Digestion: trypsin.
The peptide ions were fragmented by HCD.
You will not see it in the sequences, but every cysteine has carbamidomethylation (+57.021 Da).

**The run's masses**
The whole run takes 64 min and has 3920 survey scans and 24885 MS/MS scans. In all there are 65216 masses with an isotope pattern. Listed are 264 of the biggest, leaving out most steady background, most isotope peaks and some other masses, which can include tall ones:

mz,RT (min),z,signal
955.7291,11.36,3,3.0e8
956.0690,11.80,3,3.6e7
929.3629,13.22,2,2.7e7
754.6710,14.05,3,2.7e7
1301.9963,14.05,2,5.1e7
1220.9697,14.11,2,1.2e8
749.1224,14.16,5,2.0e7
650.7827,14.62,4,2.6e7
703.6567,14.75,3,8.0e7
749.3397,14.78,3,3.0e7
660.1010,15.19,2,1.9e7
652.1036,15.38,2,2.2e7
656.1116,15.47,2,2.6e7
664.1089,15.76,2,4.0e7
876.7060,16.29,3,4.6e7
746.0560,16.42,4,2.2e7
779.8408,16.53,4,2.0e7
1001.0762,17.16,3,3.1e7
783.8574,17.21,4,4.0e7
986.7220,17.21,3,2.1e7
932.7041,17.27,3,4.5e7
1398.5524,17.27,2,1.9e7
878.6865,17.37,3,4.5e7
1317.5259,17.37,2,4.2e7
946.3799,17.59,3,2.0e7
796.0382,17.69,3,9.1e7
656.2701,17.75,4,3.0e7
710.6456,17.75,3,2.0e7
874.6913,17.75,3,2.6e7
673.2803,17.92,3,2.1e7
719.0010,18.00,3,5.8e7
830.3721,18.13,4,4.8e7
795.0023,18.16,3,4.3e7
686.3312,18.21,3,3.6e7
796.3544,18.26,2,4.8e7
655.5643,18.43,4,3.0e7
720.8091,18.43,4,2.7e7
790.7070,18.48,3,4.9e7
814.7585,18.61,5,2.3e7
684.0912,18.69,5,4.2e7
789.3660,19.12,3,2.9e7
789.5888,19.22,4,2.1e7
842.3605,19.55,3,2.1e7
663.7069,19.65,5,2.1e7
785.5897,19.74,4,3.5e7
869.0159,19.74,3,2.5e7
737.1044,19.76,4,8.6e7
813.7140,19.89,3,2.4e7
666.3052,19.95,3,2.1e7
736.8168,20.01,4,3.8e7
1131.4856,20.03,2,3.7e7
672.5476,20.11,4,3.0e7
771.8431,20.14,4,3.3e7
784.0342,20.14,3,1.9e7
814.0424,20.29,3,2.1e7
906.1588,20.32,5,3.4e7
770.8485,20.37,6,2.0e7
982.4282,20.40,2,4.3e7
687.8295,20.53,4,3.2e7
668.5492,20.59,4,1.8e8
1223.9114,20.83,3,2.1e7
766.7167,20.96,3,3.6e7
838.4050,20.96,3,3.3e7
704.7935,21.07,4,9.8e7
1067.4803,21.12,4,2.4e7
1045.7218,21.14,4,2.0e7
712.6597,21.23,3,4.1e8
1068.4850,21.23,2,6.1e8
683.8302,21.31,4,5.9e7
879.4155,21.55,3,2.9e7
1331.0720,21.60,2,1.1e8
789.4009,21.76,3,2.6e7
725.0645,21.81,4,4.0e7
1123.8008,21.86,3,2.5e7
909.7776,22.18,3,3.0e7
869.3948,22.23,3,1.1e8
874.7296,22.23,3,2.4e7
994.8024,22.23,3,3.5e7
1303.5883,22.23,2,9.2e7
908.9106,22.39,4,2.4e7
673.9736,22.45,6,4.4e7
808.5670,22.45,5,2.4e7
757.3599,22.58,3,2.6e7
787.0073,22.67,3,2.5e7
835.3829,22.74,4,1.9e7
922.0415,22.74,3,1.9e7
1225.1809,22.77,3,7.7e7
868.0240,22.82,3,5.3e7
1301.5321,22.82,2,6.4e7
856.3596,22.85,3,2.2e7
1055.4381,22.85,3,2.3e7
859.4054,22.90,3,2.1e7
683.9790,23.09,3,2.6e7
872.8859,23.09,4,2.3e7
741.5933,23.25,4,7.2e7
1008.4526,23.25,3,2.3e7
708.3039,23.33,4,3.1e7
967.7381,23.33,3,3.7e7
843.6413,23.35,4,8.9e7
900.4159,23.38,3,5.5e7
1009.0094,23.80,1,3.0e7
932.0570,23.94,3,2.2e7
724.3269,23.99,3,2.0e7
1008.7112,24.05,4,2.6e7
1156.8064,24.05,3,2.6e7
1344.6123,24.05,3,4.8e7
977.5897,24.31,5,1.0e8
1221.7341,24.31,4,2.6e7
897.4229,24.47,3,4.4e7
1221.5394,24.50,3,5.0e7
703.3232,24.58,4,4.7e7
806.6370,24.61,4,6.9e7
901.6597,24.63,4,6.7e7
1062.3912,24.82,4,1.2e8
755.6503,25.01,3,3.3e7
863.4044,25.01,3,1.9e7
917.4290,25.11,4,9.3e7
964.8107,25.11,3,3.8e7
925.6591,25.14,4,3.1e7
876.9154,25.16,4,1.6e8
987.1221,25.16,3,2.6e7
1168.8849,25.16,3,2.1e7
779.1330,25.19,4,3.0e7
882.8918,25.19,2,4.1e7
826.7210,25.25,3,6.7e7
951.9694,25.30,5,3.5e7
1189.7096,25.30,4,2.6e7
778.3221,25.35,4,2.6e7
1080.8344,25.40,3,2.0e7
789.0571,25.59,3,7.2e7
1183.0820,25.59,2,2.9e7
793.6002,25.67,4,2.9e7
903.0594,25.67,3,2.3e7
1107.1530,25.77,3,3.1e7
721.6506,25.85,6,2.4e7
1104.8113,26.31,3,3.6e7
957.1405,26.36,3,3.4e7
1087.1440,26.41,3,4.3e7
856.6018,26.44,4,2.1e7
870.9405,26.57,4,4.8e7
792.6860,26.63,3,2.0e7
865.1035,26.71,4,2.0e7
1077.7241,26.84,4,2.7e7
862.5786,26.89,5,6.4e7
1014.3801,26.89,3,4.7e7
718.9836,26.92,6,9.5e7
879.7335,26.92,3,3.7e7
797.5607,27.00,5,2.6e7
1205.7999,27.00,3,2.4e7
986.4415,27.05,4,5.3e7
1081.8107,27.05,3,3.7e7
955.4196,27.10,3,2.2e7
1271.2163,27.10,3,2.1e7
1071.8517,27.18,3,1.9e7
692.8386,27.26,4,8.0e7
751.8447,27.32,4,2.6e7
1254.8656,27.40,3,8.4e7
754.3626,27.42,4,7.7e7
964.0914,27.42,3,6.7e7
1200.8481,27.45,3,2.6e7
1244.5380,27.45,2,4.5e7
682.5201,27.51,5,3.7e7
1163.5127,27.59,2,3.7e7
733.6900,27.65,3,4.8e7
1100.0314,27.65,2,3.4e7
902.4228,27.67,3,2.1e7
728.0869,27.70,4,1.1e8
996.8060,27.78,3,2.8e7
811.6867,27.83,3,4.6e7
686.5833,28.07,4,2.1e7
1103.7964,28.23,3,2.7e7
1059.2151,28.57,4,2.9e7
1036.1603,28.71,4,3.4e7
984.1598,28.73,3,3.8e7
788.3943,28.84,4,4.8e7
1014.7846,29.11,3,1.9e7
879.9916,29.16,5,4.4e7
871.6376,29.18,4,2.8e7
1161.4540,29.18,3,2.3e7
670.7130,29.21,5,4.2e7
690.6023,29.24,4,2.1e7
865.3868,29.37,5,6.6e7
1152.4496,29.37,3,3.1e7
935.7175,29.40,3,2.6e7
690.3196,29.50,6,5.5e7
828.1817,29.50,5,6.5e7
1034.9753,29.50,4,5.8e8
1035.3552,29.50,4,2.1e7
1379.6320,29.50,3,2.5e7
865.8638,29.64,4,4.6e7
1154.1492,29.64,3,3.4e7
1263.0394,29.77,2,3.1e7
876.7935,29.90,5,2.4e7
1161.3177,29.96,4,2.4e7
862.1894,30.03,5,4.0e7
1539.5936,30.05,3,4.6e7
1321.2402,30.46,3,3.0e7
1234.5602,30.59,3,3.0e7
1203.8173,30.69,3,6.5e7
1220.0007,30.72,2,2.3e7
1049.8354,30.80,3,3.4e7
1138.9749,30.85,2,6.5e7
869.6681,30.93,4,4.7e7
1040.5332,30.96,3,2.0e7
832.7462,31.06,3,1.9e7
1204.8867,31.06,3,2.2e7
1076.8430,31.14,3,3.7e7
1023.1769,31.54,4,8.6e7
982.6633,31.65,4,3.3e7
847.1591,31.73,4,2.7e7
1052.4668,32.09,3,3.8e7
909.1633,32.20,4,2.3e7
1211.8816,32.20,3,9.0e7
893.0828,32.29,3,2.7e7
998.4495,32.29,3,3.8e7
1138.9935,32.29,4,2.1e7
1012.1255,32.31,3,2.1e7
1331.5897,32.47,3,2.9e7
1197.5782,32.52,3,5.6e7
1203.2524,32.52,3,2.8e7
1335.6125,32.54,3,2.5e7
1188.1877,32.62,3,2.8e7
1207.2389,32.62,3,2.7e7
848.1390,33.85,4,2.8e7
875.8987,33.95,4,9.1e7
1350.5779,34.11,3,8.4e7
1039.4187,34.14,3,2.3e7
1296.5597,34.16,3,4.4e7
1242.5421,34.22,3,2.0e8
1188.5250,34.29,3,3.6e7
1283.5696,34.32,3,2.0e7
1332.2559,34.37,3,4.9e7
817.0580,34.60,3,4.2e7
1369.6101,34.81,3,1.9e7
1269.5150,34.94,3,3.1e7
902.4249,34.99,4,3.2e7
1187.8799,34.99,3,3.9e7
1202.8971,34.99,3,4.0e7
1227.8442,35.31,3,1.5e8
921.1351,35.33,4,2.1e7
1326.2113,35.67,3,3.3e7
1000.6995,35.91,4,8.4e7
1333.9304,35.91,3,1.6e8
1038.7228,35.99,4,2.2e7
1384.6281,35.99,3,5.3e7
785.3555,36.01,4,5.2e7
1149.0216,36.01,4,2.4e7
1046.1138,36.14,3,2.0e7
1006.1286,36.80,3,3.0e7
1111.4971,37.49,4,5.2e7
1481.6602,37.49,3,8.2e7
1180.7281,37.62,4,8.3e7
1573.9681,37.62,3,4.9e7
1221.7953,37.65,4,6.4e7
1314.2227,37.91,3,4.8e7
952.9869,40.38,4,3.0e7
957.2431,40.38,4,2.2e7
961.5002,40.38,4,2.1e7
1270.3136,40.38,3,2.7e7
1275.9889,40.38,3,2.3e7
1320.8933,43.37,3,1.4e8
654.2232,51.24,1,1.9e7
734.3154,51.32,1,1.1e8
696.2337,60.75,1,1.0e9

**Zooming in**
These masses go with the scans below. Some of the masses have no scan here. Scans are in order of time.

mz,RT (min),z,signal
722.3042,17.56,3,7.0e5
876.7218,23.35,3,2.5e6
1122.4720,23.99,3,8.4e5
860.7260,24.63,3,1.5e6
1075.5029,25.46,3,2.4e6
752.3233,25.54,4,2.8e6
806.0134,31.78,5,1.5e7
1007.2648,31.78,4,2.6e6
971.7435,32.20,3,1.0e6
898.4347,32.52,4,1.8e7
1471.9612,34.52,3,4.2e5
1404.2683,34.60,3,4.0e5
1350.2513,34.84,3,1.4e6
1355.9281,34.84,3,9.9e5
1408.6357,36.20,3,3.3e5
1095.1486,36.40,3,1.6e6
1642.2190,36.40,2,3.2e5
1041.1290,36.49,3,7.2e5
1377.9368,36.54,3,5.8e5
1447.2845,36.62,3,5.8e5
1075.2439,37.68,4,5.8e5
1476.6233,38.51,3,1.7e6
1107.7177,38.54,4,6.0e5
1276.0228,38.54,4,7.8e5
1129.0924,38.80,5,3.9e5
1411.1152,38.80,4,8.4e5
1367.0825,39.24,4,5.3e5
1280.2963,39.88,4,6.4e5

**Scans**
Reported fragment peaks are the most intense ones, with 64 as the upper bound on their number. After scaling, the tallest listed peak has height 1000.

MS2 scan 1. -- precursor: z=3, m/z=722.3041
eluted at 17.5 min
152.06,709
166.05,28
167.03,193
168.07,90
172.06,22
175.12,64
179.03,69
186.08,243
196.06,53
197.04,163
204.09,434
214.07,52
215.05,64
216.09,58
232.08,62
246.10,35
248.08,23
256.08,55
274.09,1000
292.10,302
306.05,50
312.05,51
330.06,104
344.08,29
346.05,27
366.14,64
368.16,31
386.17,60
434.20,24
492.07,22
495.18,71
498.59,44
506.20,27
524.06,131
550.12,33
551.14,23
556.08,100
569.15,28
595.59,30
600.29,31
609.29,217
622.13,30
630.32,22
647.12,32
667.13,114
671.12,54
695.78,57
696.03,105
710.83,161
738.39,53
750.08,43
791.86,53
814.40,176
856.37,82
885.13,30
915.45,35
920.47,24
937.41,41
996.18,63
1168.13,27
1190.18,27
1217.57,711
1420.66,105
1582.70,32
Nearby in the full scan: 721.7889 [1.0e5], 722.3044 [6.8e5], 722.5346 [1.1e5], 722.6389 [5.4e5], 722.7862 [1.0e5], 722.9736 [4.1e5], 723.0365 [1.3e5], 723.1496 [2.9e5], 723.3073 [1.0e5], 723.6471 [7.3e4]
Peak annotations: 175.12 is y1, 434.20 is y4, 630.32 is y6, 814.40 is y8, 915.45 is y9, 386.17 is b5-H2O, 168.07 is oxonium HexNAc-2H2O, 186.08 is oxonium HexNAc-H2O, 204.09 is oxonium HexNAc, 274.09 is oxonium NeuAc-H2O, 292.10 is oxonium NeuAc, 366.14 is oxonium HexHexNAc, 609.29 is Y0^2, 710.83 is Y1^2, 1217.57 is Y0, 1420.66 is Y1
Peptide call: GSGTTPSPVSGDR, carrying O-linked sugar of composition HexNAc1Hex1NeuAc2 (+947.323 Da) at an undetermined site (90%)

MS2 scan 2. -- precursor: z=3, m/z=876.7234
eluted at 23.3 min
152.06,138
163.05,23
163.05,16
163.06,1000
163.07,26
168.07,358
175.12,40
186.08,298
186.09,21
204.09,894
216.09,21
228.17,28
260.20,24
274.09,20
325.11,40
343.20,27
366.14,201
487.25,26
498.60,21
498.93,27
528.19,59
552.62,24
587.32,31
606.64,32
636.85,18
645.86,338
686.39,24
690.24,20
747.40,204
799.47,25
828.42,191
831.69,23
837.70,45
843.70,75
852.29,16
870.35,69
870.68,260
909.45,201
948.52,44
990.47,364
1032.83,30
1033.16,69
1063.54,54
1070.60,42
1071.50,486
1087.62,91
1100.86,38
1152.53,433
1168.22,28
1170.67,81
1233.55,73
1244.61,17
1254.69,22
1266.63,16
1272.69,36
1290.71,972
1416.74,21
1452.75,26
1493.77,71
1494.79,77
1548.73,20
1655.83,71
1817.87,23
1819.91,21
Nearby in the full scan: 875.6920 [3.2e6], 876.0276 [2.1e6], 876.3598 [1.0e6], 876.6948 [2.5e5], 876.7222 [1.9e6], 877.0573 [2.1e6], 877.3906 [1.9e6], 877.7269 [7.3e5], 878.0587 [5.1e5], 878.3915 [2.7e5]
Peak annotations: 175.12 is y1, 228.17 is b2, 343.20 is b3, 587.32 is b5, 686.39 is b6, 799.47 is b7, 168.07 is oxonium HexNAc-2H2O, 186.08 is oxonium HexNAc-H2O, 204.09 is oxonium HexNAc, 366.14 is oxonium HexHexNAc, 498.60 is Y2^3, 528.19 is oxonium Hex2HexNAc, 552.62 is Y3^3, 606.64 is Y4^3, 645.86 is Y1^2, 747.40 is Y2^2, 828.42 is Y3^2, 909.45 is Y4^2, 990.47 is Y5^2, 1087.62 is Y0, 1290.71 is Y1, 1493.77 is Y2, 1655.83 is Y3, 498.93 is Y2^3 M+1
Peptide call: VKDLMVIN[+1540.5285]R (90%)

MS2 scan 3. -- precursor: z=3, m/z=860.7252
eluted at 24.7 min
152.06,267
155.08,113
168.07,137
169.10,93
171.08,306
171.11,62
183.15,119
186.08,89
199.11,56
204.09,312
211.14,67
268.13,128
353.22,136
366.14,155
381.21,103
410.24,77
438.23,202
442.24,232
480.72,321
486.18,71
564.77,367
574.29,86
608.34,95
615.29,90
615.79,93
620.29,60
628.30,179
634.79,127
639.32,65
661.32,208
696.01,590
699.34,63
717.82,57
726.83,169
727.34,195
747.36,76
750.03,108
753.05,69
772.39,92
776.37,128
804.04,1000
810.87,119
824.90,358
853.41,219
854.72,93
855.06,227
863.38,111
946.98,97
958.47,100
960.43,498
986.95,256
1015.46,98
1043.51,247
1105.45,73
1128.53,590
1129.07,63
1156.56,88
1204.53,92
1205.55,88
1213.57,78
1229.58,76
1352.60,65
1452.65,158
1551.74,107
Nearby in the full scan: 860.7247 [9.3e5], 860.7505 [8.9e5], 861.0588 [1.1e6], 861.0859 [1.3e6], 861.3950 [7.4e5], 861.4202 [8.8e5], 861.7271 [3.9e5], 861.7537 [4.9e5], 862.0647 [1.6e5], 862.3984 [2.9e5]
Peak annotations: 574.29 is y5, 661.32 is y6, 863.38 is y8, 960.43 is y9, 480.72 is y9^2, 1128.53 is y11, 564.77 is y11^2, 1229.58 is y12, 615.29 is y12^2, 620.29 is b6, 1105.45 is b11, 1204.53 is b12, 1452.65 is b14, 726.83 is b14^2, 810.87 is b16^2, 1015.46 is y20-H2O^2, 199.11 is b2-NH3, 717.82 is b14-H2O^2, 854.72 is p-H2O^3, 486.18 is int(PGTDD), 615.79 is y12^2 M+1, 855.06 is p-H2O^3 M+1
Peptide call: SKETSSPGTDDVFTPAPSDSPSSQR (90%)

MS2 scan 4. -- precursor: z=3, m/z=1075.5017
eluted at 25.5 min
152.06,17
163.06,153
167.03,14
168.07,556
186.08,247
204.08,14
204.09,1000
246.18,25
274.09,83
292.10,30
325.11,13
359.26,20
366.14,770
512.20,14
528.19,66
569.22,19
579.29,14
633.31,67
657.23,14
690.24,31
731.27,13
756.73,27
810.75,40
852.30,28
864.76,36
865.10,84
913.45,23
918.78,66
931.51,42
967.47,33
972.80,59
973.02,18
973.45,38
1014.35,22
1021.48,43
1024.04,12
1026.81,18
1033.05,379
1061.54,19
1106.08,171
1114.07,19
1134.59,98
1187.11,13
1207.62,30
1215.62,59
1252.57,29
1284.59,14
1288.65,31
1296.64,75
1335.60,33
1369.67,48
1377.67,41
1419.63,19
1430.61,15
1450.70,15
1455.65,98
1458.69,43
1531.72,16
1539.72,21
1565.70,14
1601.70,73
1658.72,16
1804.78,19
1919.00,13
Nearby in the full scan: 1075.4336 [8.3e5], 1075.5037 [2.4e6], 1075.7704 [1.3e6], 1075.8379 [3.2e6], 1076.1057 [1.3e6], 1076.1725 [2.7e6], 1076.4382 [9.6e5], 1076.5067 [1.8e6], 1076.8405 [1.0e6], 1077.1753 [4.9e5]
Peak annotations: 246.18 is y2, 359.26 is y3, 579.29 is b5, 1061.54 is b10, 973.45 is b9-NH3, 168.07 is oxonium HexNAc-2H2O, 186.08 is oxonium HexNAc-H2O, 204.09 is oxonium HexNAc, 366.14 is oxonium HexHexNAc, 512.20 is oxonium HexHexNAcFuc, 528.19 is oxonium Hex2HexNAc, 756.73 is Y2^3, 810.75 is Y3^3, 864.76 is Y4^3, 918.78 is Y5^3, 931.51 is Y0^2, 1033.05 is Y1^2, 1106.08 is Y1+Fuc^2, 1134.59 is Y2^2, 1207.62 is Y2+Fuc^2, 1215.62 is Y3^2, 1296.64 is Y4^2, 1377.67 is Y5^2, 865.10 is Y4^3 M+1
Peptide call: YTGTRPSNLANNTILVK plus an N-glycan near 1362 Da; its composition is open (90%)

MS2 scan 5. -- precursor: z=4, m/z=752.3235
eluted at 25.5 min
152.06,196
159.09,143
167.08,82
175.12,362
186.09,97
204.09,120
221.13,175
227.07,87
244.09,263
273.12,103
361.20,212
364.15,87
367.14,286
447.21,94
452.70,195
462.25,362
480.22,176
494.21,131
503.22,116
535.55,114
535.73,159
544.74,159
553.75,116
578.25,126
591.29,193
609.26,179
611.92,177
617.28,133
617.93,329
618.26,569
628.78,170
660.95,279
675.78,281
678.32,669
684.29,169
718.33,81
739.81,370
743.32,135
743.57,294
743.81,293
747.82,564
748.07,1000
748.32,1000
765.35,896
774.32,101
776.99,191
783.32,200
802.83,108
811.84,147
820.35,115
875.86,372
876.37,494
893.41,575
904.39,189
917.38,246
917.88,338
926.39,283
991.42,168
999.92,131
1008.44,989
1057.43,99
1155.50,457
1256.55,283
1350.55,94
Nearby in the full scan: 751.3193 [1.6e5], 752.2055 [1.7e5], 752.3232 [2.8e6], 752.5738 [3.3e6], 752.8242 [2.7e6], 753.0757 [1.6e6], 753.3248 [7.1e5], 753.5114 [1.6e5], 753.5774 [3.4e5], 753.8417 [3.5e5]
Peak annotations: 175.12 is y1, 361.20 is y2, 462.25 is y3, 591.29 is y4, 678.32 is y5, 765.35 is y6, 893.41 is y7, 447.21 is y7^2, 1008.44 is y8, 1155.50 is y9, 578.25 is y9^2, 1256.55 is y10, 628.78 is y10^2, 367.14 is b3, 480.22 is b4, 617.28 is b5, 718.33 is b6, 904.39 is b8, 452.70 is b8^2, 503.22 is b9^2, 553.75 is b10^2, 618.26 is b11^2, 1350.55 is b12, 675.78 is b12^2, 739.81 is b13^2, 783.32 is b14^2, 811.84 is b15^2, 875.86 is b16^2, 926.39 is b17^2, 617.93 is b17^3, 999.92 is b18^2, 1057.43 is b19^2, 776.99 is b21^3, 748.32 is y6-NH3, 991.42 is y8-NH3, 684.29 is y11-NH3^2, 820.35 is y14-NH3^2, 494.21 is b9-H2O^2, 544.74 is b10-H2O^2, 609.26 is b11-H2O^2, 774.32 is b14-H2O^2, 802.83 is b15-H2O^2, 917.38 is b17-H2O^2, 917.88 is b17-NH3^2, 747.82 is p-H2O^4, 748.07 is p-NH3^4, 186.09 is int(GQ), 244.09 is int(DQ), 273.12 is int(QSG), 364.15 is int(TFD), 159.09 is W immonium, 876.37 is b16^2 M+1
Peptide call: DNHIHTADTTEDQSGQTFDQSSETWR (99%)

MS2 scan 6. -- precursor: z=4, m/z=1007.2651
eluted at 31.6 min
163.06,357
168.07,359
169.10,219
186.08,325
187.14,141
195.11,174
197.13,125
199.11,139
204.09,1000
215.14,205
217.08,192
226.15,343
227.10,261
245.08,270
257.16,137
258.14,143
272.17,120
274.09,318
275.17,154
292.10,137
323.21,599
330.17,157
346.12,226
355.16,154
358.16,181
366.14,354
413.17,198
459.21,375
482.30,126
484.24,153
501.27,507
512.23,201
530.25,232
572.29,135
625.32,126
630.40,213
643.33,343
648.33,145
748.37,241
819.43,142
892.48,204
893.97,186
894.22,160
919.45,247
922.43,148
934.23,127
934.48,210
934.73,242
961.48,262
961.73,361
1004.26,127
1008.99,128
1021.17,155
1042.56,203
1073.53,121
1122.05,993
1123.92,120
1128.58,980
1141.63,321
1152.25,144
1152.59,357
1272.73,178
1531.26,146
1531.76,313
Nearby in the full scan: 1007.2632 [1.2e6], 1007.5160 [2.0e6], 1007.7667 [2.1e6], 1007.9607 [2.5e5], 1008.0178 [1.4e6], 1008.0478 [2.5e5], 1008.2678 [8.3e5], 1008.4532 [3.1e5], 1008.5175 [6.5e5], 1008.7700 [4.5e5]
Peak annotations: 275.17 is y2, 501.27 is y4, 648.33 is y5, 1073.53 is y18^2, 1122.05 is y19^2, 748.37 is y19^3, 1531.26 is y27^2, 1021.17 is y27^3, 1128.58 is y30^3, 1152.25 is y31^3, 215.14 is b2, 330.17 is b3, 459.21 is b4, 572.29 is b5, 643.33 is b6, 1272.73 is b12, 892.48 is b17^2, 257.16 is y2-H2O, 258.14 is y2-NH3, 484.24 is y4-NH3, 197.13 is b2-H2O, 625.32 is b6-H2O, 819.43 is b8-H2O, 1141.63 is b11-H2O, 187.14 is a2, 323.21 is int(PPK), 346.12 is int(TDE), 355.16 is int(PEQ), 358.16 is int(DEL), 413.17 is int(PEGE), 512.23 is int(PEGEV), 630.40 is int(PPKPPL), 1152.59 is y31^3 M+1, 1531.76 is y27^2 M+1
Peptide call: LTDELAPPKPPLPEGEVPPPRPPPPEEKDEEFPEQK (90%)

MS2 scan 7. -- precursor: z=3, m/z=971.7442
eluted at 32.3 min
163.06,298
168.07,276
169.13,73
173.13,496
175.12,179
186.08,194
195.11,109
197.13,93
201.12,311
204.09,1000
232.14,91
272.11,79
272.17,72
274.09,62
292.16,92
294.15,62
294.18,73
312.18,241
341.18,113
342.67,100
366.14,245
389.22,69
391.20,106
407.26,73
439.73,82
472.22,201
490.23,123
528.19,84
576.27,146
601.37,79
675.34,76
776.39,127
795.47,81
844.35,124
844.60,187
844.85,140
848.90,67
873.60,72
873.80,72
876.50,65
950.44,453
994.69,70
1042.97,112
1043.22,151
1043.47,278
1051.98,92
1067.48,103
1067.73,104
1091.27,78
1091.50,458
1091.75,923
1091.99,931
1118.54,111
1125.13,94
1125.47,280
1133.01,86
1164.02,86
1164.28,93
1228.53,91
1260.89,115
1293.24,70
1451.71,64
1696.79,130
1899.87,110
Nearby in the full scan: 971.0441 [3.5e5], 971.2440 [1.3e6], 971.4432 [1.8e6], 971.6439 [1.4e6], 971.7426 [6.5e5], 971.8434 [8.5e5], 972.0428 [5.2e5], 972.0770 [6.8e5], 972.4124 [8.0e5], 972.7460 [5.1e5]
Peak annotations: 175.12 is y1, 232.14 is y2, 576.27 is y5, 675.34 is y6, 776.39 is y7, 1118.54 is y10, 1451.71 is y13, 168.07 is oxonium HexNAc-2H2O, 186.08 is oxonium HexNAc-H2O, 204.09 is oxonium HexNAc, 366.14 is oxonium HexHexNAc, 528.19 is oxonium Hex2HexNAc, 848.90 is Y0^2, 950.44 is Y1^2, 1051.98 is Y2^2, 1133.01 is Y3^2, 1696.79 is Y0, 1899.87 is Y1
Peptide call: N[+1216.4229]MSFVNDLTVTQDGR (90%)

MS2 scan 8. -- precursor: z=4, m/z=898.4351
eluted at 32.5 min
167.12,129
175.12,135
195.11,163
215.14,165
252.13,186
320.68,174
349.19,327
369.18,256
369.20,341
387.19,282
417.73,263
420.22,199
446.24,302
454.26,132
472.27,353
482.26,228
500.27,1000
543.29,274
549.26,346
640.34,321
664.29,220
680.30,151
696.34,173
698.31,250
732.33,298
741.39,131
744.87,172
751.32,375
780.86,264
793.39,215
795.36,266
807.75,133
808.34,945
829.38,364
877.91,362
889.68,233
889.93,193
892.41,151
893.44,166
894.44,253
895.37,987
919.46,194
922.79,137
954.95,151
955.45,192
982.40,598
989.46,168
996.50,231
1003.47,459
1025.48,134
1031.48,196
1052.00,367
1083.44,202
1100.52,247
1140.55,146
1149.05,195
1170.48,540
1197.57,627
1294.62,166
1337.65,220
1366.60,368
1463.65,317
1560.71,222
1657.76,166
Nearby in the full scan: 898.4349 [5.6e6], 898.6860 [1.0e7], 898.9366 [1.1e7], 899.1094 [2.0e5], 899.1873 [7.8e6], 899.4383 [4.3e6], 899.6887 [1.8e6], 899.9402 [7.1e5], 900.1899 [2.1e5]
Peak annotations: -
Peptide call: no peptide assigned

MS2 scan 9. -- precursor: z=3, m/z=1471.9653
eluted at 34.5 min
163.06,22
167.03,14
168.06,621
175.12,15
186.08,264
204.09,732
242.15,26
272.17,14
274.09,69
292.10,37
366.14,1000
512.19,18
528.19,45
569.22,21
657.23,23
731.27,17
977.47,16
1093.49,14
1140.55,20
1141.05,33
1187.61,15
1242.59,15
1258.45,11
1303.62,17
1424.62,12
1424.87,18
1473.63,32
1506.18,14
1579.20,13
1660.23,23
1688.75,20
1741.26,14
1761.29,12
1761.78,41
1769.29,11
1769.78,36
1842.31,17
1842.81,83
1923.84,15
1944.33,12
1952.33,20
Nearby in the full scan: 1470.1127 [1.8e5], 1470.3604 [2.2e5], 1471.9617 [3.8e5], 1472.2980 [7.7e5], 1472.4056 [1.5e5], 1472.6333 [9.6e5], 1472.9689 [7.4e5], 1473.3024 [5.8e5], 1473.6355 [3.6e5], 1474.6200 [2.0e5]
Peak annotations: -
Peptide call: no peptide assigned

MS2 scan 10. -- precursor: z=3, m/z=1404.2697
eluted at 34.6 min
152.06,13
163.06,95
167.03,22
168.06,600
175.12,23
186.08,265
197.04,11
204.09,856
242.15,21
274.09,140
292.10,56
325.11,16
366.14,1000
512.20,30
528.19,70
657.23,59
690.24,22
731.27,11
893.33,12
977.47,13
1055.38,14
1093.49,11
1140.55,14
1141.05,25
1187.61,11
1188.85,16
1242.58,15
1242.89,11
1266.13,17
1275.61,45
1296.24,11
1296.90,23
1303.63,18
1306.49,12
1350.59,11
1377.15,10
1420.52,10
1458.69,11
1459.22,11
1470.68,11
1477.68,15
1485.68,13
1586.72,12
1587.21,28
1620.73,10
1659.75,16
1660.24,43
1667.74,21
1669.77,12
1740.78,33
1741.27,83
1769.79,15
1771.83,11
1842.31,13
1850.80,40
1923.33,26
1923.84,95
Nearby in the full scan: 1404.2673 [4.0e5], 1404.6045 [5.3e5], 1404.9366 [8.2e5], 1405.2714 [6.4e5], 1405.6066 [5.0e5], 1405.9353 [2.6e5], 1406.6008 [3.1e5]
Peak annotations: -
Peptide call: unidentified

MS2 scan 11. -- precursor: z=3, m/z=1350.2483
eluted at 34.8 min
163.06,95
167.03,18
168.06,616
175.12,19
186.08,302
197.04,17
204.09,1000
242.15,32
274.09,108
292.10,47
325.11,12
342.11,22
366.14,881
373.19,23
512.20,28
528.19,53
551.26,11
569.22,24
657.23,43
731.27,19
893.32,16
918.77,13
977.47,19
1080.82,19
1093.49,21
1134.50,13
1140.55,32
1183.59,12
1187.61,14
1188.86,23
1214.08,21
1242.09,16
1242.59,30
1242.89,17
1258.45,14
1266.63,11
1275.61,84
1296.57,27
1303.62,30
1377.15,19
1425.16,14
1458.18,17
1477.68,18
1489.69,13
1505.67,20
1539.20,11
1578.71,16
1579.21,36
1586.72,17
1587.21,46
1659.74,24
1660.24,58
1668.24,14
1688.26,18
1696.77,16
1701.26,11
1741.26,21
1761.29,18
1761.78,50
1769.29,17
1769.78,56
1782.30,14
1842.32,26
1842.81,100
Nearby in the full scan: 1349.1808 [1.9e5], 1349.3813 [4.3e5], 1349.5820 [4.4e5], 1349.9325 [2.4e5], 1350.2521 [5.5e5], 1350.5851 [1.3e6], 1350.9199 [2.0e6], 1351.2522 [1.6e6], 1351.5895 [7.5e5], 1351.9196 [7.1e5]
Peak annotations: 175.12 is y1, 551.26 is y5, 242.15 is b2, 373.19 is b3, 977.47 is b9, 1187.61 is b11, 168.06 is oxonium HexNAc-2H2O, 186.08 is oxonium HexNAc-H2O, 204.09 is oxonium HexNAc, 366.14 is oxonium HexHexNAc, 512.20 is oxonium HexHexNAcFuc, 528.19 is oxonium Hex2HexNAc, 1140.55 is Y1^2, 1242.09 is Y2^2, 1242.59 is Y2^2 M+1
Peptide call: IQMLSFAGEPLPQNSSMAR, glycosylated (about 1972 Da of glycan, composition uncertain) (90%)

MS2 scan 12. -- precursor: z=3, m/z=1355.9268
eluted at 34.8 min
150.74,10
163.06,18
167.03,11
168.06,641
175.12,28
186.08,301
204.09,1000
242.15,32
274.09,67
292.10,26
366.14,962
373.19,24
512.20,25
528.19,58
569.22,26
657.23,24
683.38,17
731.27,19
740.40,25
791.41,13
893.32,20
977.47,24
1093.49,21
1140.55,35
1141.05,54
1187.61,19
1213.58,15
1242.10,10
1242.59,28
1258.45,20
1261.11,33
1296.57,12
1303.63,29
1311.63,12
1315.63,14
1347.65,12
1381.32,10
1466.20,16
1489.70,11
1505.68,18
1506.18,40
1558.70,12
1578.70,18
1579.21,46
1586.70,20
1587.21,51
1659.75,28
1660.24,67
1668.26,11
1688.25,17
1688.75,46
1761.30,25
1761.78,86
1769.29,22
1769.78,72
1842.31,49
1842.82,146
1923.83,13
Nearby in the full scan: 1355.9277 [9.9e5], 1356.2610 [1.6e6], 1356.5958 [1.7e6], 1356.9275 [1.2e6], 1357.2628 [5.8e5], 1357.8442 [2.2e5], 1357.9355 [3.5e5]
Peak annotations: 175.12 is y1, 242.15 is b2, 373.19 is b3, 791.41 is b7, 977.47 is b9, 1187.61 is b11, 168.06 is oxonium HexNAc-2H2O, 186.08 is oxonium HexNAc-H2O, 204.09 is oxonium HexNAc, 366.14 is oxonium HexHexNAc, 528.19 is oxonium Hex2HexNAc, 1140.55 is Y1^2, 1242.10 is Y2^2, 1141.05 is Y1^2 M+1, 1242.59 is Y2^2 M+1
Peptide call: IQMLSFAGEPLPQNSSMAR plus an N-glycan near 1988 Da; its composition is open, taking the precursor as the M+1 isotope peak (90%)

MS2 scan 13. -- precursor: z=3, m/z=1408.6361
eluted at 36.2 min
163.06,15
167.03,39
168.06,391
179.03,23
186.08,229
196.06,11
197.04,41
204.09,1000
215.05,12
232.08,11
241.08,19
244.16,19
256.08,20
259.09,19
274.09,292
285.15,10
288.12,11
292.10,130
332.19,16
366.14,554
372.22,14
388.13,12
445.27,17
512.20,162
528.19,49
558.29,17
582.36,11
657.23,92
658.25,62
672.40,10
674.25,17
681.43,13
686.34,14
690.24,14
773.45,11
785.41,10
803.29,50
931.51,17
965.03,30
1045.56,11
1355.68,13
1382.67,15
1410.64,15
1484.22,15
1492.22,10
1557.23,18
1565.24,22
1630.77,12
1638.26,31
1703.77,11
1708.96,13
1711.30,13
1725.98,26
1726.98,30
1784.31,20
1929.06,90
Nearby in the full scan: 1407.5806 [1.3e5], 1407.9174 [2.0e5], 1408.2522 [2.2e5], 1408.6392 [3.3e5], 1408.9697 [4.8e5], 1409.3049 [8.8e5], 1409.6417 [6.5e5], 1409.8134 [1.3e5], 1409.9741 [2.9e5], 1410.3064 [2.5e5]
Peak annotations: 332.19 is y3, 445.27 is y4, 672.40 is y7, 773.45 is y8, 931.51 is y10, 1045.56 is y11, 285.15 is b3, 582.36 is b6, 681.43 is b7, 168.06 is oxonium HexNAc-2H2O, 186.08 is oxonium HexNAc-H2O, 204.09 is oxonium HexNAc, 274.09 is oxonium NeuAc-H2O, 292.10 is oxonium NeuAc, 366.14 is oxonium HexHexNAc, 512.20 is oxonium HexHexNAcFuc, 528.19 is oxonium Hex2HexNAc, 657.23 is oxonium HexHexNAcNeuAc, 965.03 is Y1^2, 1725.98 is Y0, 1929.06 is Y1, 1726.98 is Y0 M+1
Peptide call: GLNIALVNGTTGAVLGQK, glycosylated (about 2497 Da of glycan, composition uncertain), taking the precursor as the M+1 isotope peak (90%)

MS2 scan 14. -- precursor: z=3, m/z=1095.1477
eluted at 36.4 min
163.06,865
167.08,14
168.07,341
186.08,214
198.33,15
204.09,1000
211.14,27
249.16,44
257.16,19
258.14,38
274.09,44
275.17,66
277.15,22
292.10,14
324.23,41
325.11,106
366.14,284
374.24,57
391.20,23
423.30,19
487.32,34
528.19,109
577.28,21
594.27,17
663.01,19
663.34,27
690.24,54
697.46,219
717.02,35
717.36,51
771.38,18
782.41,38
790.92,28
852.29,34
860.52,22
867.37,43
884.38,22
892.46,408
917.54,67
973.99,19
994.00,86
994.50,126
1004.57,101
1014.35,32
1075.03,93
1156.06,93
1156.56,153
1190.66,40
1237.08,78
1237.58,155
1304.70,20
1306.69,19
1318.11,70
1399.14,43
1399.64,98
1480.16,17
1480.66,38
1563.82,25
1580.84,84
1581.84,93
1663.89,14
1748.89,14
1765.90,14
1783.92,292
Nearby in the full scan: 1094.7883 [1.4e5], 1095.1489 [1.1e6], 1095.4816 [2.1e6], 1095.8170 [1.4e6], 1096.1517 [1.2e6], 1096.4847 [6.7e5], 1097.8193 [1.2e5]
Peak annotations: 275.17 is y2, 374.24 is y3, 487.32 is y4, 697.46 is y6, 860.52 is y7, 917.54 is y8, 1004.57 is y9, 1190.66 is y10, 1304.70 is y11, 277.15 is b2, 391.20 is b3, 577.28 is b4, 1306.69 is b11, 257.16 is y2-H2O, 258.14 is y2-NH3, 867.37 is b7-NH3, 249.16 is a2, 168.07 is oxonium HexNAc-2H2O, 186.08 is oxonium HexNAc-H2O, 204.09 is oxonium HexNAc, 366.14 is oxonium HexHexNAc, 528.19 is oxonium Hex2HexNAc, 663.01 is Y2^3, 717.02 is Y3^3, 790.92 is Y0^2, 892.46 is Y1^2, 994.00 is Y2^2, 1075.03 is Y3^2, 1156.06 is Y4^2, 1237.08 is Y5^2, 1580.84 is Y0, 1783.92 is Y1, 211.14 is int(PL), 324.23 is int(PLL), 423.30 is int(PLLV), 663.34 is Y2^3 M+1, 717.36 is Y3^3 M+1, 994.50 is Y2^2 M+1, 1156.56 is Y4^2 M+1, 1237.58 is Y5^2 M+1, 1581.84 is Y0 M+1
Peptide call: IYNWSGYPLLVQK carrying about 1703 Da of N-glycan of unsettled composition (90%)

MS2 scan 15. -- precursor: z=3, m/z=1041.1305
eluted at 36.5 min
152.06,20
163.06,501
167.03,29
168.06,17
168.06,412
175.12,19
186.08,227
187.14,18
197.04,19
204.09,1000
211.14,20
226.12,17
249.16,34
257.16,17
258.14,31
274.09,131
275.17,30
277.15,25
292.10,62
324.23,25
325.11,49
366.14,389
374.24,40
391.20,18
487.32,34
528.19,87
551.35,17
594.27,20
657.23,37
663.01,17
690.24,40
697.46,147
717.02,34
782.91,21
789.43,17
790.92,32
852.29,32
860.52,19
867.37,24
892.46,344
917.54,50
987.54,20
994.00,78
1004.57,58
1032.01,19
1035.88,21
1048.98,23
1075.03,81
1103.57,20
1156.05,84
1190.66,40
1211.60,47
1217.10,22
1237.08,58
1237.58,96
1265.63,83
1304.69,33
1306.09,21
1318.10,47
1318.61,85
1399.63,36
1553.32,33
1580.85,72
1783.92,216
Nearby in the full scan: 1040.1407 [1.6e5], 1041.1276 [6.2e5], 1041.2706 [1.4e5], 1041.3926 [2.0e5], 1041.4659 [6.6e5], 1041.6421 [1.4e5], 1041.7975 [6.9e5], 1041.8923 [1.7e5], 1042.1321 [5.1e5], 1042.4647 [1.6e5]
Peak annotations: 275.17 is y2, 374.24 is y3, 487.32 is y4, 697.46 is y6, 860.52 is y7, 917.54 is y8, 1004.57 is y9, 1190.66 is y10, 1304.69 is y11, 277.15 is b2, 391.20 is b3, 257.16 is y2-H2O, 258.14 is y2-NH3, 867.37 is b7-NH3, 249.16 is a2, 168.06 is oxonium HexNAc-2H2O, 186.08 is oxonium HexNAc-H2O, 204.09 is oxonium HexNAc, 366.14 is oxonium HexHexNAc, 528.19 is oxonium Hex2HexNAc, 663.01 is Y2^3, 717.02 is Y3^3, 790.92 is Y0^2, 892.46 is Y1^2, 994.00 is Y2^2, 1075.03 is Y3^2, 1156.05 is Y4^2, 1237.08 is Y5^2, 1580.85 is Y0, 1783.92 is Y1, 211.14 is int(PL), 324.23 is int(PLL), 551.35 is int(PLLVQ), 1237.58 is Y5^2 M+1
Peptide call: IYNWSGYPLLVQK carrying about 1541 Da of N-glycan of unsettled composition (90%)

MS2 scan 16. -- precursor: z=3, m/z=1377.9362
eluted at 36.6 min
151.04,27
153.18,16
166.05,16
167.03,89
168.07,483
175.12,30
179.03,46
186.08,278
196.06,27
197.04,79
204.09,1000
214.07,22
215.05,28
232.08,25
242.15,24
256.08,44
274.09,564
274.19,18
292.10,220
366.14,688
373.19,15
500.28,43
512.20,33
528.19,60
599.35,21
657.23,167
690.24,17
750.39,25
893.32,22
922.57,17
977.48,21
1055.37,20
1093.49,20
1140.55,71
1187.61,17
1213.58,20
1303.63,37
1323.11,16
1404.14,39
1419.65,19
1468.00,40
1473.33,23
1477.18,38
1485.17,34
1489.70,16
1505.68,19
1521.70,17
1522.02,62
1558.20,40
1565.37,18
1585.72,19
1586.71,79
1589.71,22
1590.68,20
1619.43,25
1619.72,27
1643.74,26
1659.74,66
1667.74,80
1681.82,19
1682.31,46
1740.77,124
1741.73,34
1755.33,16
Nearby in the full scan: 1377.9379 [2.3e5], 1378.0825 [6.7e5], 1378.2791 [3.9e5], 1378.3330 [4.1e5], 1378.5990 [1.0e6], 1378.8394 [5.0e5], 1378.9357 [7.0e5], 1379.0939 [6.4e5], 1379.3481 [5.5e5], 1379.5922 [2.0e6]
Peak annotations: 175.12 is y1, 242.15 is b2, 373.19 is b3, 977.48 is b9, 1187.61 is b11, 168.07 is oxonium HexNAc-2H2O, 186.08 is oxonium HexNAc-H2O, 204.09 is oxonium HexNAc, 366.14 is oxonium HexHexNAc, 512.20 is oxonium HexHexNAcFuc, 528.19 is oxonium Hex2HexNAc, 1140.55 is Y1^2, 1213.58 is Y1+Fuc^2, 1323.11 is Y3^2, 1404.14 is Y4^2, 1485.17 is Y5^2
Peptide call: IQMLSFAGEPLPQNSSMAR with an N-glycan of about 2054 Da, composition not settled, taking the precursor as the M+1 isotope peak (90%)

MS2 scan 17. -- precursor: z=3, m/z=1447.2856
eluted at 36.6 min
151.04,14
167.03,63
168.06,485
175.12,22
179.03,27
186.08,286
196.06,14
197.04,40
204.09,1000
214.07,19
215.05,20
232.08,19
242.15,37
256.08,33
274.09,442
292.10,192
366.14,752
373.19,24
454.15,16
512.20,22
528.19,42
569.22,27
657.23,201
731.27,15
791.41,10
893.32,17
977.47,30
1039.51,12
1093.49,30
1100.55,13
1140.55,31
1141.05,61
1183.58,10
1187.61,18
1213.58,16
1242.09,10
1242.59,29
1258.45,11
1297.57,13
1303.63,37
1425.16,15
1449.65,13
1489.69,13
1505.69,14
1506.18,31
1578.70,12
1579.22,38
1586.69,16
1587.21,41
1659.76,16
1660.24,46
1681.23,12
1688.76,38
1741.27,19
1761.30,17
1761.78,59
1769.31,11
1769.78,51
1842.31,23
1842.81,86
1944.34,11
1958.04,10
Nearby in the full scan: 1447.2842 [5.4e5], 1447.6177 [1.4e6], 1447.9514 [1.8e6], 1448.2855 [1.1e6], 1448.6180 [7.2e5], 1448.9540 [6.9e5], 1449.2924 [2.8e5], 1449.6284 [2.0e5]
Peak annotations: 175.12 is y1, 1100.55 is y10, 242.15 is b2, 373.19 is b3, 791.41 is b7, 977.47 is b9, 1187.61 is b11, 168.06 is oxonium HexNAc-2H2O, 186.08 is oxonium HexNAc-H2O, 204.09 is oxonium HexNAc, 274.09 is oxonium NeuAc-H2O, 292.10 is oxonium NeuAc, 366.14 is oxonium HexHexNAc, 512.20 is oxonium HexHexNAcFuc, 528.19 is oxonium Hex2HexNAc, 657.23 is oxonium HexHexNAcNeuAc, 1140.55 is Y1^2, 1213.58 is Y1+Fuc^2, 1242.09 is Y2^2, 1141.05 is Y1^2 M+1, 1242.59 is Y2^2 M+1
Peptide call: IQMLSFAGEPLPQN[+2262.8143]SSMAR (90%)

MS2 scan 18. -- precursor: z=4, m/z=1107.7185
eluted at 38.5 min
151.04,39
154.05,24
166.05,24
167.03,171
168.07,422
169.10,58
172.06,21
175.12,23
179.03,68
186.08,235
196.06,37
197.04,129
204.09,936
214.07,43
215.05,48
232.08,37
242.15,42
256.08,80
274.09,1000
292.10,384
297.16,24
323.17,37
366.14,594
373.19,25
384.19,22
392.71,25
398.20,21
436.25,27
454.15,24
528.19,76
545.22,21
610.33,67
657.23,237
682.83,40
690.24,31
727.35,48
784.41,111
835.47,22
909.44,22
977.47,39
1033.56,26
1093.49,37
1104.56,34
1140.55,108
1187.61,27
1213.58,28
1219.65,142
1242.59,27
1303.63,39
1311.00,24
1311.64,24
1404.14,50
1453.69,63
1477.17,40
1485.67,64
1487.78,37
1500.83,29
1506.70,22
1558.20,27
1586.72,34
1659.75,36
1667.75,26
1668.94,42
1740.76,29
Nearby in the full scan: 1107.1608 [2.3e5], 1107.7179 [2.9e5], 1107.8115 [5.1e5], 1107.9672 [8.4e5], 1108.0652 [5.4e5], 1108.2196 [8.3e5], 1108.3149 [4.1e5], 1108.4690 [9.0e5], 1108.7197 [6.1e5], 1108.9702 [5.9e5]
Peak annotations: 175.12 is y1, 242.15 is b2, 373.19 is b3, 977.47 is b9, 1187.61 is b11, 909.44 is y17-H2O^2, 168.07 is oxonium HexNAc-2H2O, 186.08 is oxonium HexNAc-H2O, 204.09 is oxonium HexNAc, 274.09 is oxonium NeuAc-H2O, 292.10 is oxonium NeuAc, 366.14 is oxonium HexHexNAc, 528.19 is oxonium Hex2HexNAc, 657.23 is oxonium HexHexNAcNeuAc, 1140.55 is Y1^2, 1213.58 is Y1+Fuc^2, 1404.14 is Y4^2, 436.25 is int(PLPQ)
Peptide call: IQMLSFAGEPLPQN[+2350.8304]SSMAR (90%)

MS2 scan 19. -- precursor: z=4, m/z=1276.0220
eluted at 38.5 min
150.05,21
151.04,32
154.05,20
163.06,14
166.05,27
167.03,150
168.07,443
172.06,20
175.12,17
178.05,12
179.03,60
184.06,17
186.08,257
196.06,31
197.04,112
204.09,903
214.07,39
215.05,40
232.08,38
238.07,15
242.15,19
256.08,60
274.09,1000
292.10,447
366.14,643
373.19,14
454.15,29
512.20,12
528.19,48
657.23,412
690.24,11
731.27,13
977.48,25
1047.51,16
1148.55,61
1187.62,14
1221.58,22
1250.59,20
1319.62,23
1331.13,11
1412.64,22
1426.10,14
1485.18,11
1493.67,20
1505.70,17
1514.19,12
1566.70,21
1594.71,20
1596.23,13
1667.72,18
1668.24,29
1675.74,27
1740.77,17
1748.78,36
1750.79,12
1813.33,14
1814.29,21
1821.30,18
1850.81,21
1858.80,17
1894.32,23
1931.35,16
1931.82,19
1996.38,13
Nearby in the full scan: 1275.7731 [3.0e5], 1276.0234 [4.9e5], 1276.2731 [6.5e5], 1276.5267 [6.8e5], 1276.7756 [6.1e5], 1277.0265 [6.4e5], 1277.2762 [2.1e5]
Peak annotations: 175.12 is y1, 242.15 is b2, 373.19 is b3, 977.48 is b9, 1187.62 is b11, 168.07 is oxonium HexNAc-2H2O, 186.08 is oxonium HexNAc-H2O, 204.09 is oxonium HexNAc, 274.09 is oxonium NeuAc-H2O, 292.10 is oxonium NeuAc, 366.14 is oxonium HexHexNAc, 512.20 is oxonium HexHexNAcFuc, 528.19 is oxonium Hex2HexNAc, 657.23 is oxonium HexHexNAcNeuAc, 1148.55 is Y1^2, 1221.58 is Y1+Fuc^2, 1331.13 is Y3^2
Peptide call: IQMLSFAGEPLPQN[+3007.0580]SSM[+15.9949]AR isolated at M+1 (90%)

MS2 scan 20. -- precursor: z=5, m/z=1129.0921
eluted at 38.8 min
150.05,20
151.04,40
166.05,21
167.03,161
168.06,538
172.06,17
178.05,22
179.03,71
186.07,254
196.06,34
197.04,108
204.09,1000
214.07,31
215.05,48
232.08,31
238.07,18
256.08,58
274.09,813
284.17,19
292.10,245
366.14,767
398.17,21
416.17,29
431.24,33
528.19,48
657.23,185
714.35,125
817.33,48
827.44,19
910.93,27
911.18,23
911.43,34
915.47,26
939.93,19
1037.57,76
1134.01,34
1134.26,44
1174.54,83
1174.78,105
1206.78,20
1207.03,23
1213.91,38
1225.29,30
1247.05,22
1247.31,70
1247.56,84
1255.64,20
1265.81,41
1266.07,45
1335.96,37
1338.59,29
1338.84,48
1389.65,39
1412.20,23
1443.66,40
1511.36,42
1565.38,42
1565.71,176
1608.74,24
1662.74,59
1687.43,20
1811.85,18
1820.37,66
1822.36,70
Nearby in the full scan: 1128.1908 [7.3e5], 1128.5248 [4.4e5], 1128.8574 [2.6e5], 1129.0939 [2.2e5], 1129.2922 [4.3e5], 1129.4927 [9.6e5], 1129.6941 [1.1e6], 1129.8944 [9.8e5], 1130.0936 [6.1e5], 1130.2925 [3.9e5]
Peak annotations: 284.17 is y2, 431.24 is y3, 714.35 is y6, 827.44 is y7, 1037.57 is y9, 1255.64 is y11, 416.17 is b5, 817.33 is b9, 398.17 is b5-H2O, 168.06 is oxonium HexNAc-2H2O, 186.07 is oxonium HexNAc-H2O, 204.09 is oxonium HexNAc, 274.09 is oxonium NeuAc-H2O, 292.10 is oxonium NeuAc, 366.14 is oxonium HexHexNAc, 528.19 is oxonium Hex2HexNAc, 657.23 is oxonium HexHexNAcNeuAc, 1213.91 is Y1^3, 1389.65 is Y4^3, 1443.66 is Y5^3, 1820.37 is Y1^2
Peptide call: GGETAQSADPQWEQLNNKN[+2204.7724]LSMPLLPADFHK (90%)

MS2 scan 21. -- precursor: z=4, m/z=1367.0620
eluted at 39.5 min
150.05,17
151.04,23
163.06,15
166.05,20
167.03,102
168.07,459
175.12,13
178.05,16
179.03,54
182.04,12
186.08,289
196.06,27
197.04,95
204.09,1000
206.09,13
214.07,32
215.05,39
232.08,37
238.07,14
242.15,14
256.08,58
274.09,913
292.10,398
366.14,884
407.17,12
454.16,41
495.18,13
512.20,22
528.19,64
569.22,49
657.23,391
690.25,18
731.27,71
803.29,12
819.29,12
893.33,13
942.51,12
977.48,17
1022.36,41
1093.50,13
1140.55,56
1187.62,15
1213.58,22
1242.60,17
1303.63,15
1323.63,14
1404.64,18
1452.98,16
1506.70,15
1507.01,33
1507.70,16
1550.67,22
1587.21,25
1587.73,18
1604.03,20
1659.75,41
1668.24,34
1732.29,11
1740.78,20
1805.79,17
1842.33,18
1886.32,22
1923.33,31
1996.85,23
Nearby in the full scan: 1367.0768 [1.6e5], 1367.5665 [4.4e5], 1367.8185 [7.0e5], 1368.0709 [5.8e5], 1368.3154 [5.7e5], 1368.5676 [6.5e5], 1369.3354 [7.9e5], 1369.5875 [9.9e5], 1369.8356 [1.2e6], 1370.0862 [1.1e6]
Peak annotations: -
Peptide call: no peptide assigned

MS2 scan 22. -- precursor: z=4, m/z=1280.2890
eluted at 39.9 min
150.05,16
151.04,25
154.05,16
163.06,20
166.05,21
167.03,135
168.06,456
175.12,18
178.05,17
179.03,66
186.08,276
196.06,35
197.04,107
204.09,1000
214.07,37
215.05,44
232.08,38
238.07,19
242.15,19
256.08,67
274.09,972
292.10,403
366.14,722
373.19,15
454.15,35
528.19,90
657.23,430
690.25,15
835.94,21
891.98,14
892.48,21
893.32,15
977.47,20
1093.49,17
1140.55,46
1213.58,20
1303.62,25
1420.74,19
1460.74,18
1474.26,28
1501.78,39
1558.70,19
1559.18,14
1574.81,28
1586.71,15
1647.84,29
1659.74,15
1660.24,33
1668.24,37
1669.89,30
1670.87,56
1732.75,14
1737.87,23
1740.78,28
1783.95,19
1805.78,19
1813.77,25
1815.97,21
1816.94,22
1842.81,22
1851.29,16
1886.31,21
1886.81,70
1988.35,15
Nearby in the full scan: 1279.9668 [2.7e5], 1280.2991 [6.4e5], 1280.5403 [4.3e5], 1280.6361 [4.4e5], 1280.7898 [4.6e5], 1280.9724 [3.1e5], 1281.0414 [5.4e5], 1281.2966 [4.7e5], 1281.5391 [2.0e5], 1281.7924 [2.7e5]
Peak annotations: 175.12 is y1, 242.15 is b2, 373.19 is b3, 977.47 is b9, 168.06 is oxonium HexNAc-2H2O, 186.08 is oxonium HexNAc-H2O, 204.09 is oxonium HexNAc, 274.09 is oxonium NeuAc-H2O, 292.10 is oxonium NeuAc, 366.14 is oxonium HexHexNAc, 528.19 is oxonium Hex2HexNAc, 657.23 is oxonium HexHexNAcNeuAc, 1140.55 is Y1^2, 1213.58 is Y1+Fuc^2
Peptide call: IQMLSFAGEPLPQNSSMAR, glycosylated (about 3041 Da of glycan, composition uncertain) (90%)

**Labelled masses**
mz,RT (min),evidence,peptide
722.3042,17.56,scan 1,GSGTTPSPVSGDR with O-linked sugar of composition HexNAc1Hex1NeuAc2 (+947.323 Da); the site is not settled
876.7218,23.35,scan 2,VKDLMVIN[+1540.5285]R
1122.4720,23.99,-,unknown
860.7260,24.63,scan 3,SKETSSPGTDDVFTPAPSDSPSSQR
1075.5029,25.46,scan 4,YTGTRPSNLANNTILVK plus an N-glycan near 1362 Da; its composition is open
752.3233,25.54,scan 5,DNHIHTADTTEDQSGQTFDQSSETWR
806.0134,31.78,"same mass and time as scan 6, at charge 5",LTDELAPPKPPLPEGEVPPPRPPPPEEKDEEFPEQK
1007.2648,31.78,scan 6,LTDELAPPKPPLPEGEVPPPRPPPPEEKDEEFPEQK
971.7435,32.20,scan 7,N[+1216.4229]MSFVNDLTVTQDGR
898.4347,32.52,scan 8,unknown
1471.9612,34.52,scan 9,unknown
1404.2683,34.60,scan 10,unknown
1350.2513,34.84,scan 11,"IQMLSFAGEPLPQNSSMAR with an N-glycan of about 1972 Da, composition not settled"
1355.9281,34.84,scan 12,"IQMLSFAGEPLPQNSSMAR carrying about 1988 Da of N-glycan of unsettled composition, taking the precursor as the M+1 isotope peak"
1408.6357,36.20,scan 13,"GLNIALVNGTTGAVLGQK, glycosylated (about 2497 Da of glycan, composition uncertain), taking the precursor as the M+1 isotope peak"
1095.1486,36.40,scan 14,"IYNWSGYPLLVQK, glycosylated (about 1703 Da of glycan, composition uncertain)"
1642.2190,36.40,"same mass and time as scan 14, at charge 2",IYNWSGYPLLVQK carrying about 1703 Da of N-glycan of unsettled composition
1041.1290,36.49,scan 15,"IYNWSGYPLLVQK with an N-glycan of about 1541 Da, composition not settled"
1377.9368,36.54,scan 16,"IQMLSFAGEPLPQNSSMAR with an N-glycan of about 2054 Da, composition not settled, taking the precursor as the M+1 isotope peak"
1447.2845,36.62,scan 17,IQMLSFAGEPLPQN[+2262.8143]SSMAR
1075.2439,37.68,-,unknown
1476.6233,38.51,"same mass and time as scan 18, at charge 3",IQMLSFAGEPLPQN[+2350.8304]SSMAR
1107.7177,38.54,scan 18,IQMLSFAGEPLPQN[+2350.8304]SSMAR
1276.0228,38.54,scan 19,IQMLSFAGEPLPQN[+3007.0580]SSM[+15.9949]AR isolated at M+1
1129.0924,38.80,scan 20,GGETAQSADPQWEQLNNKN[+2204.7724]LSMPLLPADFHK
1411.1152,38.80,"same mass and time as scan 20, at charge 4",GGETAQSADPQWEQLNNKN[+2204.7724]LSMPLLPADFHK
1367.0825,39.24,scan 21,unknown
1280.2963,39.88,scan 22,"IQMLSFAGEPLPQNSSMAR, glycosylated (about 3041 Da of glycan, composition uncertain)"